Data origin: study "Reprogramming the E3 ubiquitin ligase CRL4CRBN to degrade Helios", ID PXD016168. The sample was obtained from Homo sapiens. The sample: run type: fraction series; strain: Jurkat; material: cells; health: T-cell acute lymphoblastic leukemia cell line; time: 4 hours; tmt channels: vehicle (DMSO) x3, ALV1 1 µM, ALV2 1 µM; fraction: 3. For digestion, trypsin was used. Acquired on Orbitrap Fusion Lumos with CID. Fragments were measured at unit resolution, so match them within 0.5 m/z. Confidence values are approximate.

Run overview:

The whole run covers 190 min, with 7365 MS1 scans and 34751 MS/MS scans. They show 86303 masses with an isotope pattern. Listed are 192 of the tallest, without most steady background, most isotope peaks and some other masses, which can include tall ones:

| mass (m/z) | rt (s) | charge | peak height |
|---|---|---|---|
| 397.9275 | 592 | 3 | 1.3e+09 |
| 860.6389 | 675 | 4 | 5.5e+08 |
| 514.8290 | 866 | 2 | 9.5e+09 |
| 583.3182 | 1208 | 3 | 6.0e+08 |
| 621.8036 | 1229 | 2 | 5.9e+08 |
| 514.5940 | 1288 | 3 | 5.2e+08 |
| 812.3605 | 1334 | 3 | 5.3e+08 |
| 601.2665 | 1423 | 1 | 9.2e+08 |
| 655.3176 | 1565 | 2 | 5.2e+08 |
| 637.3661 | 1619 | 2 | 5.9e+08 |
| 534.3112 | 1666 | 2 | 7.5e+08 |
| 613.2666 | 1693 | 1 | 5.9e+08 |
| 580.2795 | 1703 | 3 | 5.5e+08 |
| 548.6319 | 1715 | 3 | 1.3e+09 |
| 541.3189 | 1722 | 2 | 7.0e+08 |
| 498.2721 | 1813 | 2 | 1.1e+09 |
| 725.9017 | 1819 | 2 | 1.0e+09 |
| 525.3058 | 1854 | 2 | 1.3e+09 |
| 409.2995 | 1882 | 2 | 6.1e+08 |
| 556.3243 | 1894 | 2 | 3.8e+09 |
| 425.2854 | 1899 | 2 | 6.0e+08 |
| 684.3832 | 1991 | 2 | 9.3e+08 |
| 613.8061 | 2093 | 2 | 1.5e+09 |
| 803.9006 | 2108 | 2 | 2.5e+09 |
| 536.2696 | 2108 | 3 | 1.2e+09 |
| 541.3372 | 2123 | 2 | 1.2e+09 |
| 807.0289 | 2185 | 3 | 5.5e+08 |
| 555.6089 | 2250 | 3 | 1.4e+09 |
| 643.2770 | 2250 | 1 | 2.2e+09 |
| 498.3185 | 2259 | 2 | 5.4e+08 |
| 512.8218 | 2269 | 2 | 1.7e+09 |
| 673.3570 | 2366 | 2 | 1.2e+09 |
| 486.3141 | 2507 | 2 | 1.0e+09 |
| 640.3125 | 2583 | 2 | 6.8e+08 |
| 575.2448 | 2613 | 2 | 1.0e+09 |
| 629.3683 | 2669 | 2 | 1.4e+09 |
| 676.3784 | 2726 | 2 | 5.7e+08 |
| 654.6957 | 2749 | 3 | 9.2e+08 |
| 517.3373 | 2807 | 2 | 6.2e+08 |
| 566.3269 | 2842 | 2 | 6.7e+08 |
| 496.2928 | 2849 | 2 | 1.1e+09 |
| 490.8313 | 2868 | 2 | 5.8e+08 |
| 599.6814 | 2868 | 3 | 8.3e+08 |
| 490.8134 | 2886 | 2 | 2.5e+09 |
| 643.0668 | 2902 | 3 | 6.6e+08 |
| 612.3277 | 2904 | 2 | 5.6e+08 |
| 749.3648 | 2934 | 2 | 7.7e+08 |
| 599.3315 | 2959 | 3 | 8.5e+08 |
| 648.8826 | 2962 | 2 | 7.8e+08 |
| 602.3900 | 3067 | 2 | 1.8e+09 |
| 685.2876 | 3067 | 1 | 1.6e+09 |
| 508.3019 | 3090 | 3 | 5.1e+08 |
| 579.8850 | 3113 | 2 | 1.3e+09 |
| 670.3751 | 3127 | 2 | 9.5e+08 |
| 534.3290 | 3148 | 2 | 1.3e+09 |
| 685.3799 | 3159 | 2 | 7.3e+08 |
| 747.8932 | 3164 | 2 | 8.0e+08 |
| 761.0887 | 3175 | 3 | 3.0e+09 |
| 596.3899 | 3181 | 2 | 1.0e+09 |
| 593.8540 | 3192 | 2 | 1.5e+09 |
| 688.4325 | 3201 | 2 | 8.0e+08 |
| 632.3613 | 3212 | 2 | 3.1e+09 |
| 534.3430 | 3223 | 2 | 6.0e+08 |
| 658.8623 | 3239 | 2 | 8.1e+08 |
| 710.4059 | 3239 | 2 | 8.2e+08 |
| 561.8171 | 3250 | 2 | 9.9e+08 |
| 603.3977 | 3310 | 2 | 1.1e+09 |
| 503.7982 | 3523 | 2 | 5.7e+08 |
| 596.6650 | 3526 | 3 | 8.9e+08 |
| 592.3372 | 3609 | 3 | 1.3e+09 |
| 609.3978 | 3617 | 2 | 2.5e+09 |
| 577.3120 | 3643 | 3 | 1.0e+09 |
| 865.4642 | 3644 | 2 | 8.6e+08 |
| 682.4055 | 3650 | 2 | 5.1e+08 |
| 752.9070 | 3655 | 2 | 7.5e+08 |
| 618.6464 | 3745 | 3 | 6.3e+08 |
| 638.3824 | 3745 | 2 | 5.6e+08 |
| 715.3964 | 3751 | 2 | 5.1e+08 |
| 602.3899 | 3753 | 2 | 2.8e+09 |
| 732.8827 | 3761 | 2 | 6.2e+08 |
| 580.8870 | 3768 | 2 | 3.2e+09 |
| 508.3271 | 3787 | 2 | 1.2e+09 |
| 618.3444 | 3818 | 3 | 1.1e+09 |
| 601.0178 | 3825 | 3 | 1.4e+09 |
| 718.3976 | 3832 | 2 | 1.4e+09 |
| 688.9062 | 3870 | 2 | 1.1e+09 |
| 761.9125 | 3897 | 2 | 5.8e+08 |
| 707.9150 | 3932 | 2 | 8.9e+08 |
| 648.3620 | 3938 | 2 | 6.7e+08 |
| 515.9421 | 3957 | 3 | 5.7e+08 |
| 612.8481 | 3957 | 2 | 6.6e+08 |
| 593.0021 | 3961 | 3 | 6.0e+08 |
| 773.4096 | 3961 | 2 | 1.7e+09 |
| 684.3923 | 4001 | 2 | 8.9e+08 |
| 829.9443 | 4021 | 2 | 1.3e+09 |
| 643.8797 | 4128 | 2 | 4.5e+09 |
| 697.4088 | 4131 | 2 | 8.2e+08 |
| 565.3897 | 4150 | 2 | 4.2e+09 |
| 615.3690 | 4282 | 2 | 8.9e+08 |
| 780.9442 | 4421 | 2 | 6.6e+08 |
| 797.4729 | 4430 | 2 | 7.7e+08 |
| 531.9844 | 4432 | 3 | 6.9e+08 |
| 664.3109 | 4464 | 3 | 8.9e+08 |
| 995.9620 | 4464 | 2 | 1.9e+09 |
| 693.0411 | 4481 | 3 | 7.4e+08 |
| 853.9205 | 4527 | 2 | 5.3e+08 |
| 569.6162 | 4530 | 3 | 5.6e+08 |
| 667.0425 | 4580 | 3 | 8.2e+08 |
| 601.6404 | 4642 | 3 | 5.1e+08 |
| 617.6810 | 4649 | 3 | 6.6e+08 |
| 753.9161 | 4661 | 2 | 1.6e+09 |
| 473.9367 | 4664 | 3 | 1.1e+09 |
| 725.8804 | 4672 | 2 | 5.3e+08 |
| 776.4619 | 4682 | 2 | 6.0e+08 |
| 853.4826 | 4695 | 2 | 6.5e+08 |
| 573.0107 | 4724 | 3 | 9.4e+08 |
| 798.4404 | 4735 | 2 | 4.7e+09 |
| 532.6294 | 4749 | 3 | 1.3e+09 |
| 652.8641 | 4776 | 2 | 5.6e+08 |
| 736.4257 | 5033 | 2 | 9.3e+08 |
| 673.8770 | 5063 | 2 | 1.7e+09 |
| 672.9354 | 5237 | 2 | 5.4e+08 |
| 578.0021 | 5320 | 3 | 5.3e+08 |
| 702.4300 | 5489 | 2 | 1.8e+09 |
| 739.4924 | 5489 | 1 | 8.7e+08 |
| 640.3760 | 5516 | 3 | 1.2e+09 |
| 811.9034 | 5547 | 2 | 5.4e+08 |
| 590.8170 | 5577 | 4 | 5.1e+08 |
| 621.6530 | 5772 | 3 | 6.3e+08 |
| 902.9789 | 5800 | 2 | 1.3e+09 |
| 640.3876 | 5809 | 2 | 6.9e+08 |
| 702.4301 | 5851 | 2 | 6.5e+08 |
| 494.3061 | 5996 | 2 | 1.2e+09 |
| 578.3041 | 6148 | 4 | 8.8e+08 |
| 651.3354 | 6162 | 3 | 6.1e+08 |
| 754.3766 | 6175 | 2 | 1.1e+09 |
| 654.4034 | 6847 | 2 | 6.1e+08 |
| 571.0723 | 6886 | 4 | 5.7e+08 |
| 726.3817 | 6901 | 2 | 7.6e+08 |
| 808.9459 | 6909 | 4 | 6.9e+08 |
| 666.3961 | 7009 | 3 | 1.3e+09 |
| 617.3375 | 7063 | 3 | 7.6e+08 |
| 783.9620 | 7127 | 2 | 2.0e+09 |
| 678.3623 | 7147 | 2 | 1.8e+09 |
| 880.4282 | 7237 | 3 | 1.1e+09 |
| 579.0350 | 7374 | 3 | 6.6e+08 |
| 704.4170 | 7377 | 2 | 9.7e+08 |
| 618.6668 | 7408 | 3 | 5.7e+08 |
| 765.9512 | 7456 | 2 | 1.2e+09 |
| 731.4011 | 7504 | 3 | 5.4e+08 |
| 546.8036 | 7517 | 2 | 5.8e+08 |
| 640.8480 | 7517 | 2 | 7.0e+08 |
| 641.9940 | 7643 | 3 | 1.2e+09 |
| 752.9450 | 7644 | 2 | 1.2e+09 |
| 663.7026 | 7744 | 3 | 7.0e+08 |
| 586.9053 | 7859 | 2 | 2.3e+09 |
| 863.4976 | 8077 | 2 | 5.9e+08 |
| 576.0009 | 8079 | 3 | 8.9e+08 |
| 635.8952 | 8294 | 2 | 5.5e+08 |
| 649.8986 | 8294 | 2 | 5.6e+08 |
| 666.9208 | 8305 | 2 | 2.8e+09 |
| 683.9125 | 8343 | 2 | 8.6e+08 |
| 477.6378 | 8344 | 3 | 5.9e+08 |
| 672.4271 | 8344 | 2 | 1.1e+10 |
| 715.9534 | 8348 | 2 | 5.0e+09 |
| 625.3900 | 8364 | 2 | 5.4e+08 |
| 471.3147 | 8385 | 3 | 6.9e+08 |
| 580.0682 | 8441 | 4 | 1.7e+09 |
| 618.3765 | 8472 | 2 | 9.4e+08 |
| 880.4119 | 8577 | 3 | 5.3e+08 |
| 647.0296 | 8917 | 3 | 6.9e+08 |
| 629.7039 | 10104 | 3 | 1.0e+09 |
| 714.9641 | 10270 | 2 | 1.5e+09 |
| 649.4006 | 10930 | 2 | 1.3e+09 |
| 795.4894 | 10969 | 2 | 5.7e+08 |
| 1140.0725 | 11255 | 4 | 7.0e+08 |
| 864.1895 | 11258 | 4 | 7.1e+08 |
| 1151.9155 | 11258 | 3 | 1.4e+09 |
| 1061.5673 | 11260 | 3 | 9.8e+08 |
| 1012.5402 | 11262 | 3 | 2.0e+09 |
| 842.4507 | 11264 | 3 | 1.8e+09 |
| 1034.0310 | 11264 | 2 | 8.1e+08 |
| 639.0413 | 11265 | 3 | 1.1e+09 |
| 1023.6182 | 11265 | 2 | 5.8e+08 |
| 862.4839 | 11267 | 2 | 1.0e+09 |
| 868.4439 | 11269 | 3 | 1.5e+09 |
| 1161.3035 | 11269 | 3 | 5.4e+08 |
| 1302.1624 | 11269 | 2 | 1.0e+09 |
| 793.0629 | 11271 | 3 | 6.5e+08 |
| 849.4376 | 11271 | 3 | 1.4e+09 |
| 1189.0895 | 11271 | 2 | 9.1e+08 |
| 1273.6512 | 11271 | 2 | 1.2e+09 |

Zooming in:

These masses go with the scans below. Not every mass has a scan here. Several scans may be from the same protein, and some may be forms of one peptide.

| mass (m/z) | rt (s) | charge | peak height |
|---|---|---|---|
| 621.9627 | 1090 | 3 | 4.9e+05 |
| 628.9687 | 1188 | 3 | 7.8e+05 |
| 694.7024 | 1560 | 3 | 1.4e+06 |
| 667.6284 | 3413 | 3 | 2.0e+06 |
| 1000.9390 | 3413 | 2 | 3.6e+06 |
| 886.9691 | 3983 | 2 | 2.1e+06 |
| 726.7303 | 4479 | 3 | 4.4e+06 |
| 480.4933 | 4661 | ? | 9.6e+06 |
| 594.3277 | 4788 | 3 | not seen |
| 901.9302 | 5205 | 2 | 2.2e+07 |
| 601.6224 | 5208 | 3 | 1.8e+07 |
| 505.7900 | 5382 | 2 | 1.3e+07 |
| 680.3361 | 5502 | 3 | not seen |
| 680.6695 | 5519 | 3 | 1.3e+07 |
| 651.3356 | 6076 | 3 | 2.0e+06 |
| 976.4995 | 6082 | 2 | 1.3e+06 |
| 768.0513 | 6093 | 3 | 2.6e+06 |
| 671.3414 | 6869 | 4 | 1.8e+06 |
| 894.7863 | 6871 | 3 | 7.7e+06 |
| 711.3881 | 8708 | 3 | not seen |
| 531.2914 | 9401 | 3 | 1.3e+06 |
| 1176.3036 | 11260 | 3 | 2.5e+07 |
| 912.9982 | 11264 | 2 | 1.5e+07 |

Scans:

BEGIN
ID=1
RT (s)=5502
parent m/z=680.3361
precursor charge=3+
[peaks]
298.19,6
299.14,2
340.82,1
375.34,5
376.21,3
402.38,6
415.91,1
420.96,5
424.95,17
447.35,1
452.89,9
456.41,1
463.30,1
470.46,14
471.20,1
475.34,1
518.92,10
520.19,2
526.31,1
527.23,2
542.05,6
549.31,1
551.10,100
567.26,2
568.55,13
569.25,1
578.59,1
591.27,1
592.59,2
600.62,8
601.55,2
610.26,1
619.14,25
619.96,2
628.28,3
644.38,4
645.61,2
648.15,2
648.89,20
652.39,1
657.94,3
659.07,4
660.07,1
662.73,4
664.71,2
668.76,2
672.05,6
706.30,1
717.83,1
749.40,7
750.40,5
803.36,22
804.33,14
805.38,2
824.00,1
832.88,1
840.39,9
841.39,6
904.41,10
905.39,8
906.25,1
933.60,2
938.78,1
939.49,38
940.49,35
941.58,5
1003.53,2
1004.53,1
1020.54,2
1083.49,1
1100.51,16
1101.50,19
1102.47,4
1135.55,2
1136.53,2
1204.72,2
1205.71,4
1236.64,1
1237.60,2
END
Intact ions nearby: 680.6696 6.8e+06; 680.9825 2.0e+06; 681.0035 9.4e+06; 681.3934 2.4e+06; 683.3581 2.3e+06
Peptide call: [TMT6plex]-SYSLC[Carbamidomethyl]VPVTPDAGC[Carbamidomethyl]GAR
Confidence: very strong
From: UMP-CMP kinase 2, mitochondrial (CMPK2, Q5EBM0)
Fragment assignments: {"803.36": "y8", "402.38": "y8^2+", "904.41": "y9", "452.89": "y9^2+", "1100.51": "y11", "551.10": "y11^2+", "567.26": "b3", "840.39": "b5", "939.49": "b6", "470.46": "b6^2+", "518.92": "b7^2+", "568.55": "b8^2+", "619.14": "b9^2+", "804.33": "y8 isotope"}

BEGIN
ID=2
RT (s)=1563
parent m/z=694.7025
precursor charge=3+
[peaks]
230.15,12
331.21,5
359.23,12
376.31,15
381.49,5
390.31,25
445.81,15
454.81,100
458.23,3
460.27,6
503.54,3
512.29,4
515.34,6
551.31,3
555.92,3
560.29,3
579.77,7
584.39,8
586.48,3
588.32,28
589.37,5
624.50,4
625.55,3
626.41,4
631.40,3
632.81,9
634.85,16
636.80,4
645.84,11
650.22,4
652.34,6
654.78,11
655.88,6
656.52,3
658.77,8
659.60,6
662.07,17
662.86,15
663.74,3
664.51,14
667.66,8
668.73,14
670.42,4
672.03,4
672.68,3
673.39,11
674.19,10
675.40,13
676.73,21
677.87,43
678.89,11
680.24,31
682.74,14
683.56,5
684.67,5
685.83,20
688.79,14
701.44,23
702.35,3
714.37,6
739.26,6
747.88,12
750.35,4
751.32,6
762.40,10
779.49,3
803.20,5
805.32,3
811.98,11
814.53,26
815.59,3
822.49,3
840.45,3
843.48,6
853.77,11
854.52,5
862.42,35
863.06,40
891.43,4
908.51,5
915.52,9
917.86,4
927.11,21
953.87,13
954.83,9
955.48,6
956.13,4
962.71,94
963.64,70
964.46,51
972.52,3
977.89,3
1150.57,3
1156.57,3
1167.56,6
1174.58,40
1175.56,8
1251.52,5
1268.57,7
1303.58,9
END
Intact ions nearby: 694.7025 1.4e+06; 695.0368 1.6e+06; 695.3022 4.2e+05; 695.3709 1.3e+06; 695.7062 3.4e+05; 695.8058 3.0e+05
Peptide call: [TMT6plex]-ETQIITGSDESC[Carbamidomethyl]RK[TMT6plex]
Confidence: very strong
From: Claspin (CLSPN, Q9HAW4)
Fragment assignments: {"376.31": "y1", "779.49": "y4", "908.51": "y5", "454.81": "y5^2+", "512.29": "y6^2+", "555.92": "y7^2+", "1167.56": "y8", "584.39": "y8^2+", "1268.57": "y9", "634.85": "y9^2+", "747.88": "y11^2+", "811.98": "y12^2+", "862.42": "y13^2+", "359.23": "b1", "460.27": "b2", "588.32": "b3", "701.44": "b4", "814.53": "b5", "915.52": "b6", "972.52": "b7", "1174.58": "b9", "1303.58": "b10", "652.34": "b10^2+", "515.34": "y2-NH3", "675.40": "y3-NH3", "762.40": "y4-NH3", "891.43": "y5-NH3", "1150.57": "y8-NH3", "331.21": "a1", "560.29": "a3", "673.39": "a4", "390.31": "y4^2+ or y8^3+", "688.79": "precursor-H2O^3+", "589.37": "b3 isotope", "702.35": "b4 isotope", "815.59": "b5 isotope", "1175.56": "b9 isotope"}

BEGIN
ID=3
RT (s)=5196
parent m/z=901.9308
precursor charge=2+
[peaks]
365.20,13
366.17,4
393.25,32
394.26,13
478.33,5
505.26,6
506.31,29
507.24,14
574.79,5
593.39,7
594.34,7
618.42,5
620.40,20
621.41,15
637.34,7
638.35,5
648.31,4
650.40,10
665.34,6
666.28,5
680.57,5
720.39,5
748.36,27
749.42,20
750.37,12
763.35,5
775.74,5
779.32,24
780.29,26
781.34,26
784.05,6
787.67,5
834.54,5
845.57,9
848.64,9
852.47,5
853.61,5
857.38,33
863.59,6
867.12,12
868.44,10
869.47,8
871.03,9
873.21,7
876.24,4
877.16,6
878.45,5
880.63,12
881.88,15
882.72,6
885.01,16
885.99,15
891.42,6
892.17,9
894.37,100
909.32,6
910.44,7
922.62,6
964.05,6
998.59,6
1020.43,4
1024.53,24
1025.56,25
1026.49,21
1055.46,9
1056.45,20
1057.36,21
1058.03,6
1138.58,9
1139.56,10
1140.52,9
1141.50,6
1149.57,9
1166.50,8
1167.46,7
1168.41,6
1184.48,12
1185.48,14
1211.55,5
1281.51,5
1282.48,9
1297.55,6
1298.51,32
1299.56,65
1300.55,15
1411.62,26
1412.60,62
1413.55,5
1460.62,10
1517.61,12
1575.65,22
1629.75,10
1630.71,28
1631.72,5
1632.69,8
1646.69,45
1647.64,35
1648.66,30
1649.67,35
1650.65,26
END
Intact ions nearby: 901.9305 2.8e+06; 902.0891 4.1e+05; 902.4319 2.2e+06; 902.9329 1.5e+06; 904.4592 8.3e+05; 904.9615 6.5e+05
Peptide call: [TMT6plex]-YLNQFENC[Carbamidomethyl]C[Carbamidomethyl]GLR
Confidence: strong
From: Inhibitor of nuclear factor kappa-B kinase subunit beta (IKBKB, O14920)
Fragment assignments: {"505.26": "y4", "665.34": "y5", "779.32": "y6", "1055.46": "y8", "1297.55": "y10", "393.25": "b1", "506.31": "b2", "620.40": "b3", "748.36": "b4", "1024.53": "b6", "1138.58": "b7", "1298.51": "b8", "648.31": "y5-NH3", "891.42": "y7-NH3", "1166.50": "y9-NH3", "878.45": "b5-NH3", "1281.51": "b8-NH3", "365.20": "a1", "478.33": "a2", "720.39": "a4", "1167.46": "y9-NH3 isotope"}

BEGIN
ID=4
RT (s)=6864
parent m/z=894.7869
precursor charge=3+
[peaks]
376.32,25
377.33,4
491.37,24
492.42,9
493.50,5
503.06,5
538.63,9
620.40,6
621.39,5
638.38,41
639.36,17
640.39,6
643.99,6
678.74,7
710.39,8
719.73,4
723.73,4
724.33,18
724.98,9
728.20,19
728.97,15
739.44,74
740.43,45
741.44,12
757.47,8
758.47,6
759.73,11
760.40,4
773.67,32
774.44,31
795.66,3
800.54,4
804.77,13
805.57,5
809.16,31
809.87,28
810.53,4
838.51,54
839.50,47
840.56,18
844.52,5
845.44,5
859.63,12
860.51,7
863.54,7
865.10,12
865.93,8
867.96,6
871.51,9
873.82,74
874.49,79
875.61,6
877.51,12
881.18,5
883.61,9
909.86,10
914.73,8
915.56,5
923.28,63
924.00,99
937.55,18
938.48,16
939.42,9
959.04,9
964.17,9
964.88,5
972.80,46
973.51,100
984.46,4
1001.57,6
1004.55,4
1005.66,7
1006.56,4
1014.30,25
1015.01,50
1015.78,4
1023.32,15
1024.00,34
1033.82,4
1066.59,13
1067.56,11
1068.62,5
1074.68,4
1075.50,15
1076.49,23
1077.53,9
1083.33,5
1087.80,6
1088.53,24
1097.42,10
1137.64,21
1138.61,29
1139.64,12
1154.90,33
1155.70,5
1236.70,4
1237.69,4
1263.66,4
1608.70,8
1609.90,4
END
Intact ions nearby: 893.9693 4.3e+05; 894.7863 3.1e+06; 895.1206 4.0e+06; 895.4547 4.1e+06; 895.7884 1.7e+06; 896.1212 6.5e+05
Peptide call: [TMT6plex]-YINHSC[Carbamidomethyl]APNC[Carbamidomethyl]VAEVVTFDK[TMT6plex]
Confidence: very strong
From: Histone-lysine N-methyltransferase 2D (KMT2D, O14686)
Fragment assignments: {"376.32": "y1", "491.37": "y2", "638.38": "y3", "739.44": "y4", "838.51": "y5", "937.55": "y6", "1066.59": "y7", "1137.64": "y8", "1236.70": "y9", "804.77": "y12^2+", "757.47": "b4", "844.52": "b5", "1004.55": "b6", "1075.50": "b7", "538.63": "b7^2+", "643.99": "b9^2+", "773.67": "b11^2+", "809.16": "b12^2+", "873.82": "b13^2+", "923.28": "b14^2+", "972.80": "b15^2+", "1023.32": "b16^2+ or y16-H2O^2+", "377.33": "y1 isotope", "492.42": "y2 isotope", "639.36": "y3 isotope", "740.43": "y4 isotope", "1067.56": "y7 isotope"}

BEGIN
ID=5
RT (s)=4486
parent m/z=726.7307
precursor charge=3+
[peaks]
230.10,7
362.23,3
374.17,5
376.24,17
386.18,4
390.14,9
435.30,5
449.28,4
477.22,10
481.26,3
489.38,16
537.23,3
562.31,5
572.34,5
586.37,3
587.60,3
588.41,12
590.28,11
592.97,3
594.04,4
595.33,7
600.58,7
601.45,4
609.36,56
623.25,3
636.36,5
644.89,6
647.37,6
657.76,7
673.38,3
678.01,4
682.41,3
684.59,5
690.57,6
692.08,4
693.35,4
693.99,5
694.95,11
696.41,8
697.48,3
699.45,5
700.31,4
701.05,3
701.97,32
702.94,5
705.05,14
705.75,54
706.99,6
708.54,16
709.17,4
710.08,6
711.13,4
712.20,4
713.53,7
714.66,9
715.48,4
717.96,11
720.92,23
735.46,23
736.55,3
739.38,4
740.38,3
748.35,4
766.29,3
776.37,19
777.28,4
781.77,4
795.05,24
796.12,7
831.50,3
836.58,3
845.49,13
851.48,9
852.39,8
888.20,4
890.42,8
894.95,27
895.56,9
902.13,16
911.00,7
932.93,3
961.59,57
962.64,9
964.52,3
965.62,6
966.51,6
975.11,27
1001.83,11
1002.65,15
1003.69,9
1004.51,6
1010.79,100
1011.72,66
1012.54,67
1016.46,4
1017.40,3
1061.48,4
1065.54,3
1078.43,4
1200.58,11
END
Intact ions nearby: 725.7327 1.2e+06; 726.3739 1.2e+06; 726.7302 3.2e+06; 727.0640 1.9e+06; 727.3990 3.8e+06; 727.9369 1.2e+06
Peptide call: [TMT6plex]-C[Carbamidomethyl]SIGENNGRPEFVIK[TMT6plex]
Confidence: very strong
From: Histone-lysine N-methyltransferase 2D (KMT2D, O14686)
Fragment assignments: {"376.24": "y1", "489.38": "y2", "588.41": "y3", "735.46": "y4", "961.59": "y6", "644.89": "y9^2+", "701.97": "y10^2+", "795.05": "y12^2+", "851.48": "y13^2+", "894.95": "y14^2+", "390.14": "b1", "477.22": "b2", "590.28": "b3", "647.37": "b4", "776.37": "b5", "890.42": "b6", "1061.48": "b8", "609.36": "b9^2+", "845.49": "b13^2+", "902.13": "b14^2+", "572.34": "b3-H2O", "1200.58": "b9-NH3", "362.23": "a1", "449.28": "a2", "720.92": "precursor-H2O^3+", "736.55": "y4 isotope", "777.28": "b5 isotope", "962.64": "y6 isotope"}

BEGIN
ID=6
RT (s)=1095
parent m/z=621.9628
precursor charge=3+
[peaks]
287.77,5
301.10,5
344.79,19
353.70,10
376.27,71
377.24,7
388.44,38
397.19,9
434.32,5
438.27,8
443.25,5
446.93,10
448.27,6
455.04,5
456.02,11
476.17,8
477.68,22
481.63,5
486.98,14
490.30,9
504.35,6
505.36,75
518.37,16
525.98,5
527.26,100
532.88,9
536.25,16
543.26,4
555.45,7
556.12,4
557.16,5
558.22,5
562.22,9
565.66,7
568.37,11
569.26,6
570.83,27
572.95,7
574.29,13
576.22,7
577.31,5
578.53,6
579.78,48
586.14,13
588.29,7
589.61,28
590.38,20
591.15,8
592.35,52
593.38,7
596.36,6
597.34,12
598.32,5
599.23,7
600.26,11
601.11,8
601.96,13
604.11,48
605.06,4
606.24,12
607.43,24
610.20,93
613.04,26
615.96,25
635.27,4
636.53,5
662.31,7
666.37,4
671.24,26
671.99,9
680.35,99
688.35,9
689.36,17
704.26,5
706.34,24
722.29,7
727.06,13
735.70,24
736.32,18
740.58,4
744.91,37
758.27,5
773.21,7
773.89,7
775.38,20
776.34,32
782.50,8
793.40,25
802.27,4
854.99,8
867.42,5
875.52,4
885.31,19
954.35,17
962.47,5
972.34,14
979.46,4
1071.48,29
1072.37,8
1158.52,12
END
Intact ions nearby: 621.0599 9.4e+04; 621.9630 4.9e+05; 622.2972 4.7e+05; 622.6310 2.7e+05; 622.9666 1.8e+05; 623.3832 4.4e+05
Peptide call: HYGYNSYSVSNSEK[TMT6plex]
Confidence: very strong
From: Cathepsin B (CTSB, P07858)
Fragment assignments: {"376.27": "y1", "505.36": "y2", "592.35": "y3", "706.34": "y4", "353.70": "y4^2+", "793.40": "y5", "397.19": "y5^2+", "446.93": "y6^2+", "979.46": "y7", "490.30": "y7^2+", "782.50": "y12^2+", "301.10": "b2", "635.27": "b5", "722.29": "b6", "885.31": "b7", "443.25": "b7^2+", "972.34": "b8", "486.98": "b8^2+", "1071.48": "b9", "536.25": "b9^2+", "1158.52": "b10", "579.78": "b10^2+", "680.35": "b12^2+", "744.91": "b13^2+", "574.29": "y3-H2O", "688.35": "y4-H2O", "689.36": "y4-NH3", "775.38": "y5-H2O", "875.52": "y6-NH3", "704.26": "b6-H2O", "954.35": "b8-H2O", "477.68": "b8-H2O^2+", "527.26": "b9-H2O^2+", "570.83": "b10-H2O^2+", "671.24": "b12-H2O^2+", "377.24": "y1 isotope", "593.38": "y3 isotope", "1072.37": "b9 isotope"}

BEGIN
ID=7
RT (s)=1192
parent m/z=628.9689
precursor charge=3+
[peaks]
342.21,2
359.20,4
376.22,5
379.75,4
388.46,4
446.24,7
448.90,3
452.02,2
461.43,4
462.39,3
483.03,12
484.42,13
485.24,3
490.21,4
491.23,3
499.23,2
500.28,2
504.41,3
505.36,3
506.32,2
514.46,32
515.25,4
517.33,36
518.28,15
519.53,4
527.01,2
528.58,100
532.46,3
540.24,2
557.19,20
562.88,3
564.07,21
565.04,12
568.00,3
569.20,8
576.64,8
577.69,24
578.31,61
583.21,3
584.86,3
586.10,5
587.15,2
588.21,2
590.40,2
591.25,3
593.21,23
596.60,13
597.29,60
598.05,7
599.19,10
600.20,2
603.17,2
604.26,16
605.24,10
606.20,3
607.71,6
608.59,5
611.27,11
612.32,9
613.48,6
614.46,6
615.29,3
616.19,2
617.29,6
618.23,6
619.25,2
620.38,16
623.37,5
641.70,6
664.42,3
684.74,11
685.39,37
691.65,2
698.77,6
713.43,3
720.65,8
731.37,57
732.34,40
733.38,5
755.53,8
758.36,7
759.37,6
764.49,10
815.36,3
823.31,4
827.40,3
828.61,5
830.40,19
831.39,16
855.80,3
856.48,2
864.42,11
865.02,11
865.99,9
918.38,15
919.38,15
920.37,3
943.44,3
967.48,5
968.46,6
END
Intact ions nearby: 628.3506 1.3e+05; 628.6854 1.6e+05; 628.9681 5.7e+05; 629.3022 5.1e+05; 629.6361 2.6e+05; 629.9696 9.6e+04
Peptide call: [TMT6plex]-MENPGC[Carbamidomethyl]HVVDASPSR
Confidence: very strong
From: UMP-CMP kinase 2, mitochondrial (CMPK2, Q5EBM0)
Fragment assignments: {"359.20": "y3", "446.24": "y4", "517.33": "y5", "731.37": "y7", "830.40": "y8", "967.48": "y9", "484.42": "y9^2+", "593.21": "y11^2+", "490.21": "b2", "604.26": "b3", "758.36": "b5", "918.38": "b6", "528.58": "b7^2+", "577.69": "b8^2+", "684.74": "b10^2+", "720.65": "b11^2+", "518.28": "y5 isotope"}

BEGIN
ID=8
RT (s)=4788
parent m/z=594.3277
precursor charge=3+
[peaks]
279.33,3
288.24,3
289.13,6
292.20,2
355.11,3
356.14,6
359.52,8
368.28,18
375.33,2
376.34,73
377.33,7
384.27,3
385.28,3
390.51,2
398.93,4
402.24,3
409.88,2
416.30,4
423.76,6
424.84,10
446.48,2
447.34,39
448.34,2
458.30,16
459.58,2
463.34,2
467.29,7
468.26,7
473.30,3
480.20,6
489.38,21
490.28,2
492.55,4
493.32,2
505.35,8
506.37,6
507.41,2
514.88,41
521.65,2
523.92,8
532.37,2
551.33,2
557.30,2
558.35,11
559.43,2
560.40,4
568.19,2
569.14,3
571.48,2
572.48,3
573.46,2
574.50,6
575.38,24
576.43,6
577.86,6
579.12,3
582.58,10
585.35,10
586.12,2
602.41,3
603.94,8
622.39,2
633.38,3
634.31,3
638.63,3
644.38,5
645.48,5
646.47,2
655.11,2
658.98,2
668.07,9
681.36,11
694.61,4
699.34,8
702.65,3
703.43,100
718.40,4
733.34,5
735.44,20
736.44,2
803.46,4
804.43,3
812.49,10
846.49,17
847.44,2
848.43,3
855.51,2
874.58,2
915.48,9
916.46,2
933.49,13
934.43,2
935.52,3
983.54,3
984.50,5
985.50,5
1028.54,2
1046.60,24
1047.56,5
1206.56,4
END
Peptide call: [TMT6plex]-PYENISLC[Carbamidomethyl]QAK[TMT6plex]
Confidence: very strong
From: Tyrosyl-DNA phosphodiesterase 1 (TDP1, Q9NUW8)
Fragment assignments: {"376.34": "y1", "447.34": "y2", "575.38": "y3", "735.44": "y4", "368.28": "y4^2+", "848.43": "y5", "424.84": "y5^2+", "935.52": "y6", "468.26": "y6^2+", "733.34": "b4", "846.49": "b5", "423.76": "b5^2+", "933.49": "b6", "467.29": "b6^2+", "1046.60": "b7", "1206.56": "b8", "603.94": "b8^2+", "668.07": "b9^2+", "703.43": "b10^2+", "558.35": "y3-NH3", "915.48": "b6-H2O", "458.30": "b6-H2O^2+", "514.88": "b7-H2O^2+", "377.33": "y1 isotope", "448.34": "y2 isotope", "559.43": "y3-NH3 isotope", "576.43": "y3 isotope", "736.44": "y4 isotope", "847.44": "b5 isotope", "934.43": "b6 isotope", "1047.56": "b7 isotope"}

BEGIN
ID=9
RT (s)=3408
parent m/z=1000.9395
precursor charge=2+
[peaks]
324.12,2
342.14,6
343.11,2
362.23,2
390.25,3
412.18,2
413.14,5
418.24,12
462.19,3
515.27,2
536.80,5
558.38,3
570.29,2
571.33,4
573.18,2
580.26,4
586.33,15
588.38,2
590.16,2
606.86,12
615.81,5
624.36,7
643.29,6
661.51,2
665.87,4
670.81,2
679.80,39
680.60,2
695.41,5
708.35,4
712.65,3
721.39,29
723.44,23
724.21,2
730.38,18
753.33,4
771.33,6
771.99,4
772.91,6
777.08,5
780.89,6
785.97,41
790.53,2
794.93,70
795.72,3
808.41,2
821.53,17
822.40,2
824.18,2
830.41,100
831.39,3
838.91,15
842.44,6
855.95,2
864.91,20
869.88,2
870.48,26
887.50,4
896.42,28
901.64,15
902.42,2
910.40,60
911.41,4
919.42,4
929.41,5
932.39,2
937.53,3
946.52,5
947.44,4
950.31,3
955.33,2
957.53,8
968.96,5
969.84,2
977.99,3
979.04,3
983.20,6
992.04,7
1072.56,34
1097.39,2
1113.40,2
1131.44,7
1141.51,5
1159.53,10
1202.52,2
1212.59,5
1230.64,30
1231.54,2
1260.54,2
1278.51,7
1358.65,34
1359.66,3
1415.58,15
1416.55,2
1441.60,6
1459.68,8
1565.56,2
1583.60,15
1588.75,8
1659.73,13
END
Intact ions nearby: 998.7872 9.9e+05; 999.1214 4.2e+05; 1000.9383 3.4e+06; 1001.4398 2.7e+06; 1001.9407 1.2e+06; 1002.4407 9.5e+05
Peptide call: [TMT6plex]-GMPAHFSDSAQTEAC[Carbamidomethyl]Y
Confidence: very strong
From: Fermitin family homolog 3 (FERMT3, Q86UX7)
Fragment assignments: {"342.14": "y2", "413.14": "y3", "643.29": "y5", "771.33": "y6", "1131.44": "y10", "1278.51": "y11", "1415.58": "y12", "708.35": "y12^2+", "1583.60": "y14", "418.24": "b2", "515.27": "b3", "586.33": "b4", "723.44": "b5", "870.48": "b6", "957.53": "b7", "1072.56": "b8", "1159.53": "b9", "1230.64": "b10", "1358.65": "b11", "679.80": "b11^2+", "1459.68": "b12", "730.38": "b12^2+", "1588.75": "b13", "794.93": "b13^2+", "1659.73": "b14", "830.41": "b14^2+", "910.40": "b15^2+", "324.12": "y2-H2O", "753.33": "y6-H2O", "1113.40": "y10-H2O", "1260.54": "y11-H2O", "1141.51": "b9-H2O", "1212.59": "b10-H2O", "606.86": "b10-H2O^2+", "1441.60": "b12-H2O", "721.39": "b12-H2O^2+", "785.97": "b13-H2O^2+", "821.53": "b14-H2O^2+", "901.64": "b15-H2O^2+", "390.25": "a2", "558.38": "a4", "695.41": "a5", "992.04": "precursor-H2O^2+", "1231.54": "b10 isotope", "1359.66": "b11 isotope", "1416.55": "y12 isotope"}

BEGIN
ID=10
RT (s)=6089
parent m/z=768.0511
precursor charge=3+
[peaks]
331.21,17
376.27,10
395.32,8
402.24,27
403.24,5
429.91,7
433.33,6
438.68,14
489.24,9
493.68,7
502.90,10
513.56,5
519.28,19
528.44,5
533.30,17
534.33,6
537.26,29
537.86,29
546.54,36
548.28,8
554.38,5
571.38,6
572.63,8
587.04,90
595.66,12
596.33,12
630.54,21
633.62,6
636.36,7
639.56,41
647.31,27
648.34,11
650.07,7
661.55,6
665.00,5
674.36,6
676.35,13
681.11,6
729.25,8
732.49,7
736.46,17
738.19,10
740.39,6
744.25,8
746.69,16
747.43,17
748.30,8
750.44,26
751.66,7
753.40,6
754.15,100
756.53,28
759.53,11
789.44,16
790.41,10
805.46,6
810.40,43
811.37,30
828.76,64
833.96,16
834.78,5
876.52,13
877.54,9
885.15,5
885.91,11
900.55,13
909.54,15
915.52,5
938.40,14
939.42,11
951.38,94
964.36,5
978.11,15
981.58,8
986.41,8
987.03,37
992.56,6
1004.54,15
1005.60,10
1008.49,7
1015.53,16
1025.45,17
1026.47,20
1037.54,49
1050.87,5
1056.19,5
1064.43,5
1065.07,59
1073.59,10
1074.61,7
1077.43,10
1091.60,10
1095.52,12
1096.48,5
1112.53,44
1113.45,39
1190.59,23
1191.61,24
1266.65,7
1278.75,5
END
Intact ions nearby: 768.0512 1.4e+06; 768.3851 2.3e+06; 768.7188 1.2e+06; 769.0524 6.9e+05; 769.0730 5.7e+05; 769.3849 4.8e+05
Peptide call: [TMT6plex]-LEGM[Oxidation]LSQSVSSQYNMAGVR
Confidence: very strong
From: Methylosome subunit pICln (CLNS1A, P54105)
Fragment assignments: {"331.21": "y3", "402.24": "y4", "533.30": "y5", "647.31": "y6", "810.40": "y7", "938.40": "y8", "1025.45": "y9", "1112.53": "y10", "676.35": "b4", "789.44": "b5", "1004.54": "b7", "1091.60": "b8", "1190.59": "b9", "639.56": "b10^2+", "828.76": "b13^2+", "885.91": "b14^2+", "951.38": "b15^2+", "1008.49": "y9-NH3", "1095.52": "y10-NH3", "1073.59": "b8-H2O", "587.04": "b9-H2O^2+", "630.54": "b10-H2O^2+", "876.52": "b6 or b14-H2O^2+", "403.24": "y4 isotope", "534.33": "y5 isotope", "648.34": "y6 isotope", "790.41": "b5 isotope", "1005.60": "b7 isotope", "1096.48": "y10-NH3 isotope"}

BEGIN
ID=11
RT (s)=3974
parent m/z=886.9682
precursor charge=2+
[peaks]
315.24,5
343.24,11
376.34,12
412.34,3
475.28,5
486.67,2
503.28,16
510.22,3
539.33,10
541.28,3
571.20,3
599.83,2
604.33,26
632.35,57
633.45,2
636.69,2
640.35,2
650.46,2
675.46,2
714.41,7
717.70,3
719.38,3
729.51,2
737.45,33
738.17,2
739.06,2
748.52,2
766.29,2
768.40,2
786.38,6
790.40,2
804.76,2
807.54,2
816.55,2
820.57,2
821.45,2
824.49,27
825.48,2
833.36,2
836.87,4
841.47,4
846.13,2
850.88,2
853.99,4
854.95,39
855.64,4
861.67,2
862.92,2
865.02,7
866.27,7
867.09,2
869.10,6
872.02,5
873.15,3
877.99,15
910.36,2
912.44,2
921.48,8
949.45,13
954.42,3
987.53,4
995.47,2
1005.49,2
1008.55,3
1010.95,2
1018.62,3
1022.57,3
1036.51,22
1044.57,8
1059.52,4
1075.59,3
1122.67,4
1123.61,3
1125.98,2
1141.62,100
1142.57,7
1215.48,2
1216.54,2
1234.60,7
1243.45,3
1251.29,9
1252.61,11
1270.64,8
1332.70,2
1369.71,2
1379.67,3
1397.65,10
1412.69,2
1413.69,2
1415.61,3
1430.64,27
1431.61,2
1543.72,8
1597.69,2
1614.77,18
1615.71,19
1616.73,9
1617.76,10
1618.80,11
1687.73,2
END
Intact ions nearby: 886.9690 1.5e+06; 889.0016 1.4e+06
Peptide call: [TMT6plex]-IC[Carbamidomethyl]EPGYSPTYK[TMT6plex]
Confidence: very strong
From: Cathepsin B (CTSB, P07858)
Fragment assignments: {"376.34": "y1", "539.33": "y2", "640.35": "y3", "737.45": "y4", "824.49": "y5", "987.53": "y6", "1044.57": "y7", "1141.62": "y8", "1270.64": "y9", "1430.64": "y10", "343.24": "b1", "503.28": "b2", "632.35": "b3", "729.51": "b4", "786.38": "b5", "949.45": "b6", "1036.51": "b7", "1234.60": "b9", "1397.65": "b10", "719.38": "y4-H2O", "1252.61": "y9-H2O", "1412.69": "y10-H2O", "768.40": "b5-H2O", "1018.62": "b7-H2O", "1379.67": "b10-H2O", "315.24": "a1", "475.28": "a2", "604.33": "a3", "921.48": "a6", "1008.55": "a7", "877.99": "precursor-H2O^2+", "633.45": "b3 isotope", "825.48": "y5 isotope", "1142.57": "y8 isotope", "1431.61": "y10 isotope"}

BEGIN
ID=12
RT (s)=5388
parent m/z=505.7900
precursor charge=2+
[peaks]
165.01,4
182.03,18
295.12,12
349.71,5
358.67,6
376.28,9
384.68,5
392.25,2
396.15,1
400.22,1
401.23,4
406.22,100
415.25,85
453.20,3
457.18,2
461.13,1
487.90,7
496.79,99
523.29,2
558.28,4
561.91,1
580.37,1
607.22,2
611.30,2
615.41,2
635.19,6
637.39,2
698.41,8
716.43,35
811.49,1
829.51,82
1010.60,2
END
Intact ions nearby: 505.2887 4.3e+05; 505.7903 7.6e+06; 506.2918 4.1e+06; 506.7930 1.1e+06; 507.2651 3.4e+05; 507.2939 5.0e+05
Peptide call: [TMT6plex]-GLGTGTLY
Confidence: very strong
From: Methylosome subunit pICln (CLNS1A, P54105)
Fragment assignments: {"182.03": "y1", "295.12": "y2", "396.15": "y3", "453.20": "y4", "400.22": "b2", "558.28": "b4", "615.41": "b5", "716.43": "b6", "829.51": "b7", "165.01": "y1-NH3", "698.41": "b6-H2O", "811.49": "b7-H2O", "496.79": "precursor-H2O^2+"}

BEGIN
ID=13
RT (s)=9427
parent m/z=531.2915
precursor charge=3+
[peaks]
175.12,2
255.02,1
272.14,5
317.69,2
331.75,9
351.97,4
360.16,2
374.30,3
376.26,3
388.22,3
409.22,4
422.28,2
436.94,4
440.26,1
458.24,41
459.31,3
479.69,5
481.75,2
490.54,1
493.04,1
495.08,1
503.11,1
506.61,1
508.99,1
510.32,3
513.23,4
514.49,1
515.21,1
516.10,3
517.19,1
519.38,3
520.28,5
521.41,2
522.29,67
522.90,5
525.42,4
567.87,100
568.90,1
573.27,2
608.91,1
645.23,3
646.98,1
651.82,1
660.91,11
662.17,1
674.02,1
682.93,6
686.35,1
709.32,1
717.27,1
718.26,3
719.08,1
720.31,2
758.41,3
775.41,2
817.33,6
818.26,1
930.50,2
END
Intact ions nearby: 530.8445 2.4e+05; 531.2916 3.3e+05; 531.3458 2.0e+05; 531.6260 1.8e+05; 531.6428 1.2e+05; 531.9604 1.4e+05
Peptide call: [TMT6plex]-RFELPFDWPR
Confidence: very strong
From: Histone-lysine N-methyltransferase 2D (KMT2D, O14686)
Fragment assignments: {"272.14": "y2", "458.24": "y3", "573.27": "y4", "817.33": "y6", "409.22": "y6^2+", "930.50": "y7", "331.75": "b3^2+", "388.22": "b4^2+", "436.94": "b5^2+", "510.32": "b6^2+", "567.87": "b7^2+", "660.91": "b8^2+", "758.41": "b4-NH3", "525.42": "precursor-H2O^3+", "459.31": "y3 isotope", "818.26": "y6 isotope"}

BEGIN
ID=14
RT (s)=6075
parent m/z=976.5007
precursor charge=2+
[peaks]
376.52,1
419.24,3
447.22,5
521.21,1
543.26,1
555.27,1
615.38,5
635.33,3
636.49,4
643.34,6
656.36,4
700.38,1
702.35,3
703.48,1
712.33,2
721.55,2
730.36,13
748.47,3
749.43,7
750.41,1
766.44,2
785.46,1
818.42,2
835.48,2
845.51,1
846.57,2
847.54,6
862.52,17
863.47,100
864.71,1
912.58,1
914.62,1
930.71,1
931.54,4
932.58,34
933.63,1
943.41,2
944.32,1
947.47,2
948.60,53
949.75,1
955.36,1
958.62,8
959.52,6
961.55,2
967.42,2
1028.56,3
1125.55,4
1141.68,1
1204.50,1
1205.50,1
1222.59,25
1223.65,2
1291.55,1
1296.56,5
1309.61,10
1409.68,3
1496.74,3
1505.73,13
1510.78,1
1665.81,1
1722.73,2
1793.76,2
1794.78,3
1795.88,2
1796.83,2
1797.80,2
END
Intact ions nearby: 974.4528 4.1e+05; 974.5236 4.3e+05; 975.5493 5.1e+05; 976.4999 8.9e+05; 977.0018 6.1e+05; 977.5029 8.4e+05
Peptide call: [TMT6plex]-GC[Carbamidomethyl]PVSPPGWELSPSPR
Confidence: very strong
From: Probable tRNA (uracil-O(2)-)-methyltransferase (TRMT44, Q8IYL2)
Fragment assignments: {"543.26": "y5", "656.36": "y6", "1028.56": "y9", "1125.55": "y10", "1222.59": "y11", "1309.61": "y12", "1505.73": "y14", "447.22": "b2", "643.34": "b4", "730.36": "b5", "1296.56": "b10", "1409.68": "b11", "1496.74": "b12", "419.24": "a2", "615.38": "a4", "702.35": "a5", "1223.65": "y11 isotope"}

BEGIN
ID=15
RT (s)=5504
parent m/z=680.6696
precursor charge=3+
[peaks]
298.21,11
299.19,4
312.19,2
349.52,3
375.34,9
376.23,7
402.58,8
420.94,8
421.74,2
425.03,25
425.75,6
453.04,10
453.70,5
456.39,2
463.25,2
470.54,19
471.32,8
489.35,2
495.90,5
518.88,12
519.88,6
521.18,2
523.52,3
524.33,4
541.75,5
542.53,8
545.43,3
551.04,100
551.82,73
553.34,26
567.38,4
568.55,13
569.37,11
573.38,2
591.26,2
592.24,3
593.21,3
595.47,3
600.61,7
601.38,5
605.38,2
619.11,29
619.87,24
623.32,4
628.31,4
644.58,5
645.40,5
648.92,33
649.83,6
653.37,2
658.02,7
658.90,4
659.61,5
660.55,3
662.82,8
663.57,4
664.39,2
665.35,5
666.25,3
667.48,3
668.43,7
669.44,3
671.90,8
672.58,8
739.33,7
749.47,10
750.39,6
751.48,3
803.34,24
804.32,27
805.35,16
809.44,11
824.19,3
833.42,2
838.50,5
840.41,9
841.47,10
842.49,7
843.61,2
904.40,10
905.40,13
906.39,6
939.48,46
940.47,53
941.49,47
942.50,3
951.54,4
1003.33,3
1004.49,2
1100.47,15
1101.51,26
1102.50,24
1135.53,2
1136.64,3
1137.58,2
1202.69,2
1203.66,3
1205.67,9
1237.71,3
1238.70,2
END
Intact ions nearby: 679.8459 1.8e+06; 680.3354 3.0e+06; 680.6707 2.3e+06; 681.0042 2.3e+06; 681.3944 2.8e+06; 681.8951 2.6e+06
Peptide call: [TMT6plex]-SYSLC[Carbamidomethyl]VPVTPDAGC[Carbamidomethyl]GAR as its M+1 isotope
Confidence: very strong
From: UMP-CMP kinase 2, mitochondrial (CMPK2, Q5EBM0)
Fragment assignments: {"463.25": "y4", "803.34": "y8", "402.58": "y8^2+", "904.40": "y9", "453.04": "y9^2+", "1003.33": "y10", "1100.47": "y11", "551.04": "y11^2+", "567.38": "b3", "840.41": "b5", "939.48": "b6", "470.54": "b6^2+", "518.88": "b7^2+", "1135.53": "b8", "568.55": "b8^2+", "619.11": "b9^2+", "1004.49": "y10 isotope"}

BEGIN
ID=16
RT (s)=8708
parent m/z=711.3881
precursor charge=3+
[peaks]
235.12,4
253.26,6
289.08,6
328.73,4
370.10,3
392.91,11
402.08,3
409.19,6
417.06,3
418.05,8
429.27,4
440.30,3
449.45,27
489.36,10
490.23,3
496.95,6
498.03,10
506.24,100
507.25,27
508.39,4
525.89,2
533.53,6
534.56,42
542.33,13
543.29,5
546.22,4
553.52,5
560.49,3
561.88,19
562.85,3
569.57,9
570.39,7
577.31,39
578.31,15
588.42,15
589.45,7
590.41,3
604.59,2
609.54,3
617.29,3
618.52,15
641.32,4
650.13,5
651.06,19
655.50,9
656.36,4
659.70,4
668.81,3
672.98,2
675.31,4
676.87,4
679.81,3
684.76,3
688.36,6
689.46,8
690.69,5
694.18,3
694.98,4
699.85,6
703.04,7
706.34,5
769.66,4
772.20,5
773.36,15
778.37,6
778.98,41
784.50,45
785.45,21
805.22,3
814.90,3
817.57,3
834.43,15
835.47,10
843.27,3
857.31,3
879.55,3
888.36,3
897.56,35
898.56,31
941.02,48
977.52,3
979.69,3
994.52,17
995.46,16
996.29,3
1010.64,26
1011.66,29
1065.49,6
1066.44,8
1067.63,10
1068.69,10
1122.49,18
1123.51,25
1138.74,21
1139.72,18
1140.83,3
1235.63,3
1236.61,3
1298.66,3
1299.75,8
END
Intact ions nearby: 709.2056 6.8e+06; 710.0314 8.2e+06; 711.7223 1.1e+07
Peptide call: [TMT6plex]-QALLELLGAC[Carbamidomethyl]QEAPRPH
Confidence: very strong
From: UMP-CMP kinase 2, mitochondrial (CMPK2, Q5EBM0)
Fragment assignments: {"253.26": "y2", "409.19": "y3", "506.24": "y4", "577.31": "y5", "706.34": "y6", "834.43": "y7", "994.52": "y8", "498.03": "y8^2+", "1065.49": "y9", "1122.49": "y10", "561.88": "y10^2+", "1235.63": "y11", "618.52": "y11^2+", "429.27": "b2", "542.33": "b3", "655.50": "b4", "784.50": "b5", "392.91": "b5^2+", "897.56": "b6", "449.45": "b6^2+", "1010.64": "b7", "1067.63": "b8", "534.56": "b8^2+", "1138.74": "b9", "1298.66": "b10", "778.37": "b12^2+", "235.12": "y2-H2O", "688.36": "y6-H2O", "507.25": "y4 isotope", "543.29": "b3 isotope", "578.31": "y5 isotope", "656.36": "b4 isotope", "785.45": "b5 isotope", "835.47": "y7 isotope", "1139.72": "b9 isotope"}

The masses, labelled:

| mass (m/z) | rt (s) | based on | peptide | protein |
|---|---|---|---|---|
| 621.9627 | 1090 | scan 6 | HYGYNSYSVSNSEK[TMT6plex] | CTSB |
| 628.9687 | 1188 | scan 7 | [TMT6plex]-MENPGC[Carbamidomethyl]HVVDASPSR | CMPK2 |
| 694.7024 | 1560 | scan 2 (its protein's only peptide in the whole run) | [TMT6plex]-ETQIITGSDESC[Carbamidomethyl]RK[TMT6plex] | CLSPN (rests on one peptide) |
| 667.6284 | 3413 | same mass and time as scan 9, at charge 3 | [TMT6plex]-GMPAHFSDSAQTEAC[Carbamidomethyl]Y | FERMT3 |
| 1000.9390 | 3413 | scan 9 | [TMT6plex]-GMPAHFSDSAQTEAC[Carbamidomethyl]Y | FERMT3 |
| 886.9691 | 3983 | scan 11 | [TMT6plex]-IC[Carbamidomethyl]EPGYSPTYK[TMT6plex] | CTSB |
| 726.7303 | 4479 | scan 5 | [TMT6plex]-C[Carbamidomethyl]SIGENNGRPEFVIK[TMT6plex] | KMT2D |
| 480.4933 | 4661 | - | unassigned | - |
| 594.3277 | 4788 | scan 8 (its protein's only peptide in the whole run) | [TMT6plex]-PYENISLC[Carbamidomethyl]QAK[TMT6plex] | TDP1 (rests on one peptide) |
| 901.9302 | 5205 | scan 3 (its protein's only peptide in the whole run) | [TMT6plex]-YLNQFENC[Carbamidomethyl]C[Carbamidomethyl]GLR | IKBKB (rests on one peptide) |
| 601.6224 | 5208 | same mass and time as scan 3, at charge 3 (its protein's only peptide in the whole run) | [TMT6plex]-YLNQFENC[Carbamidomethyl]C[Carbamidomethyl]GLR | IKBKB (rests on one peptide) |
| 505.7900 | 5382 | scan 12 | [TMT6plex]-GLGTGTLY | CLNS1A |
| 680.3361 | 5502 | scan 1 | [TMT6plex]-SYSLC[Carbamidomethyl]VPVTPDAGC[Carbamidomethyl]GAR | CMPK2 |
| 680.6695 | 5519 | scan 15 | [TMT6plex]-SYSLC[Carbamidomethyl]VPVTPDAGC[Carbamidomethyl]GAR as its M+1 isotope | CMPK2 |
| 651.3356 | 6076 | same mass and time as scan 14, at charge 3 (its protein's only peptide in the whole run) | [TMT6plex]-GC[Carbamidomethyl]PVSPPGWELSPSPR | TRMT44 (rests on one peptide) |
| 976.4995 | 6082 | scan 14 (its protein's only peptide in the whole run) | [TMT6plex]-GC[Carbamidomethyl]PVSPPGWELSPSPR | TRMT44 (rests on one peptide) |
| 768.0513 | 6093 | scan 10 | [TMT6plex]-LEGM[Oxidation]LSQSVSSQYNMAGVR | CLNS1A |
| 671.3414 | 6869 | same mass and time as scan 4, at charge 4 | [TMT6plex]-YINHSC[Carbamidomethyl]APNC[Carbamidomethyl]VAEVVTFDK[TMT6plex] | KMT2D |
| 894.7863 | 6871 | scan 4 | [TMT6plex]-YINHSC[Carbamidomethyl]APNC[Carbamidomethyl]VAEVVTFDK[TMT6plex] | KMT2D |
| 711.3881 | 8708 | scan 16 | [TMT6plex]-QALLELLGAC[Carbamidomethyl]QEAPRPH | CMPK2 |
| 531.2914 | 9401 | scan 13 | [TMT6plex]-RFELPFDWPR | KMT2D |
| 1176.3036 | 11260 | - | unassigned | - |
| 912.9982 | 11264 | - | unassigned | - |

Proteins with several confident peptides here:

- Scans 1, 7, 15 and 16: 3 peptides of UMP-CMP kinase 2, mitochondrial (CMPK2, Q5EBM0). These scans cover residues 72-88, 144-160 and 417-431 of its 449 residues.
- Scans 4, 5 and 13: 3 peptides of Histone-lysine N-methyltransferase 2D (KMT2D, O14686). These scans cover residues 84-93, 5230-5244 and 5472-5490 of its 5537 residues.
- Scans 6 and 11: 2 peptides of Cathepsin B (CTSB, P07858). These scans cover residues 210-220 and 224-237 of its 339 residues.
- Scans 10 and 12: 2 peptides of Methylosome subunit pICln (CLNS1A, P54105). These scans cover residues 31-38 and 188-206 of its 237 residues.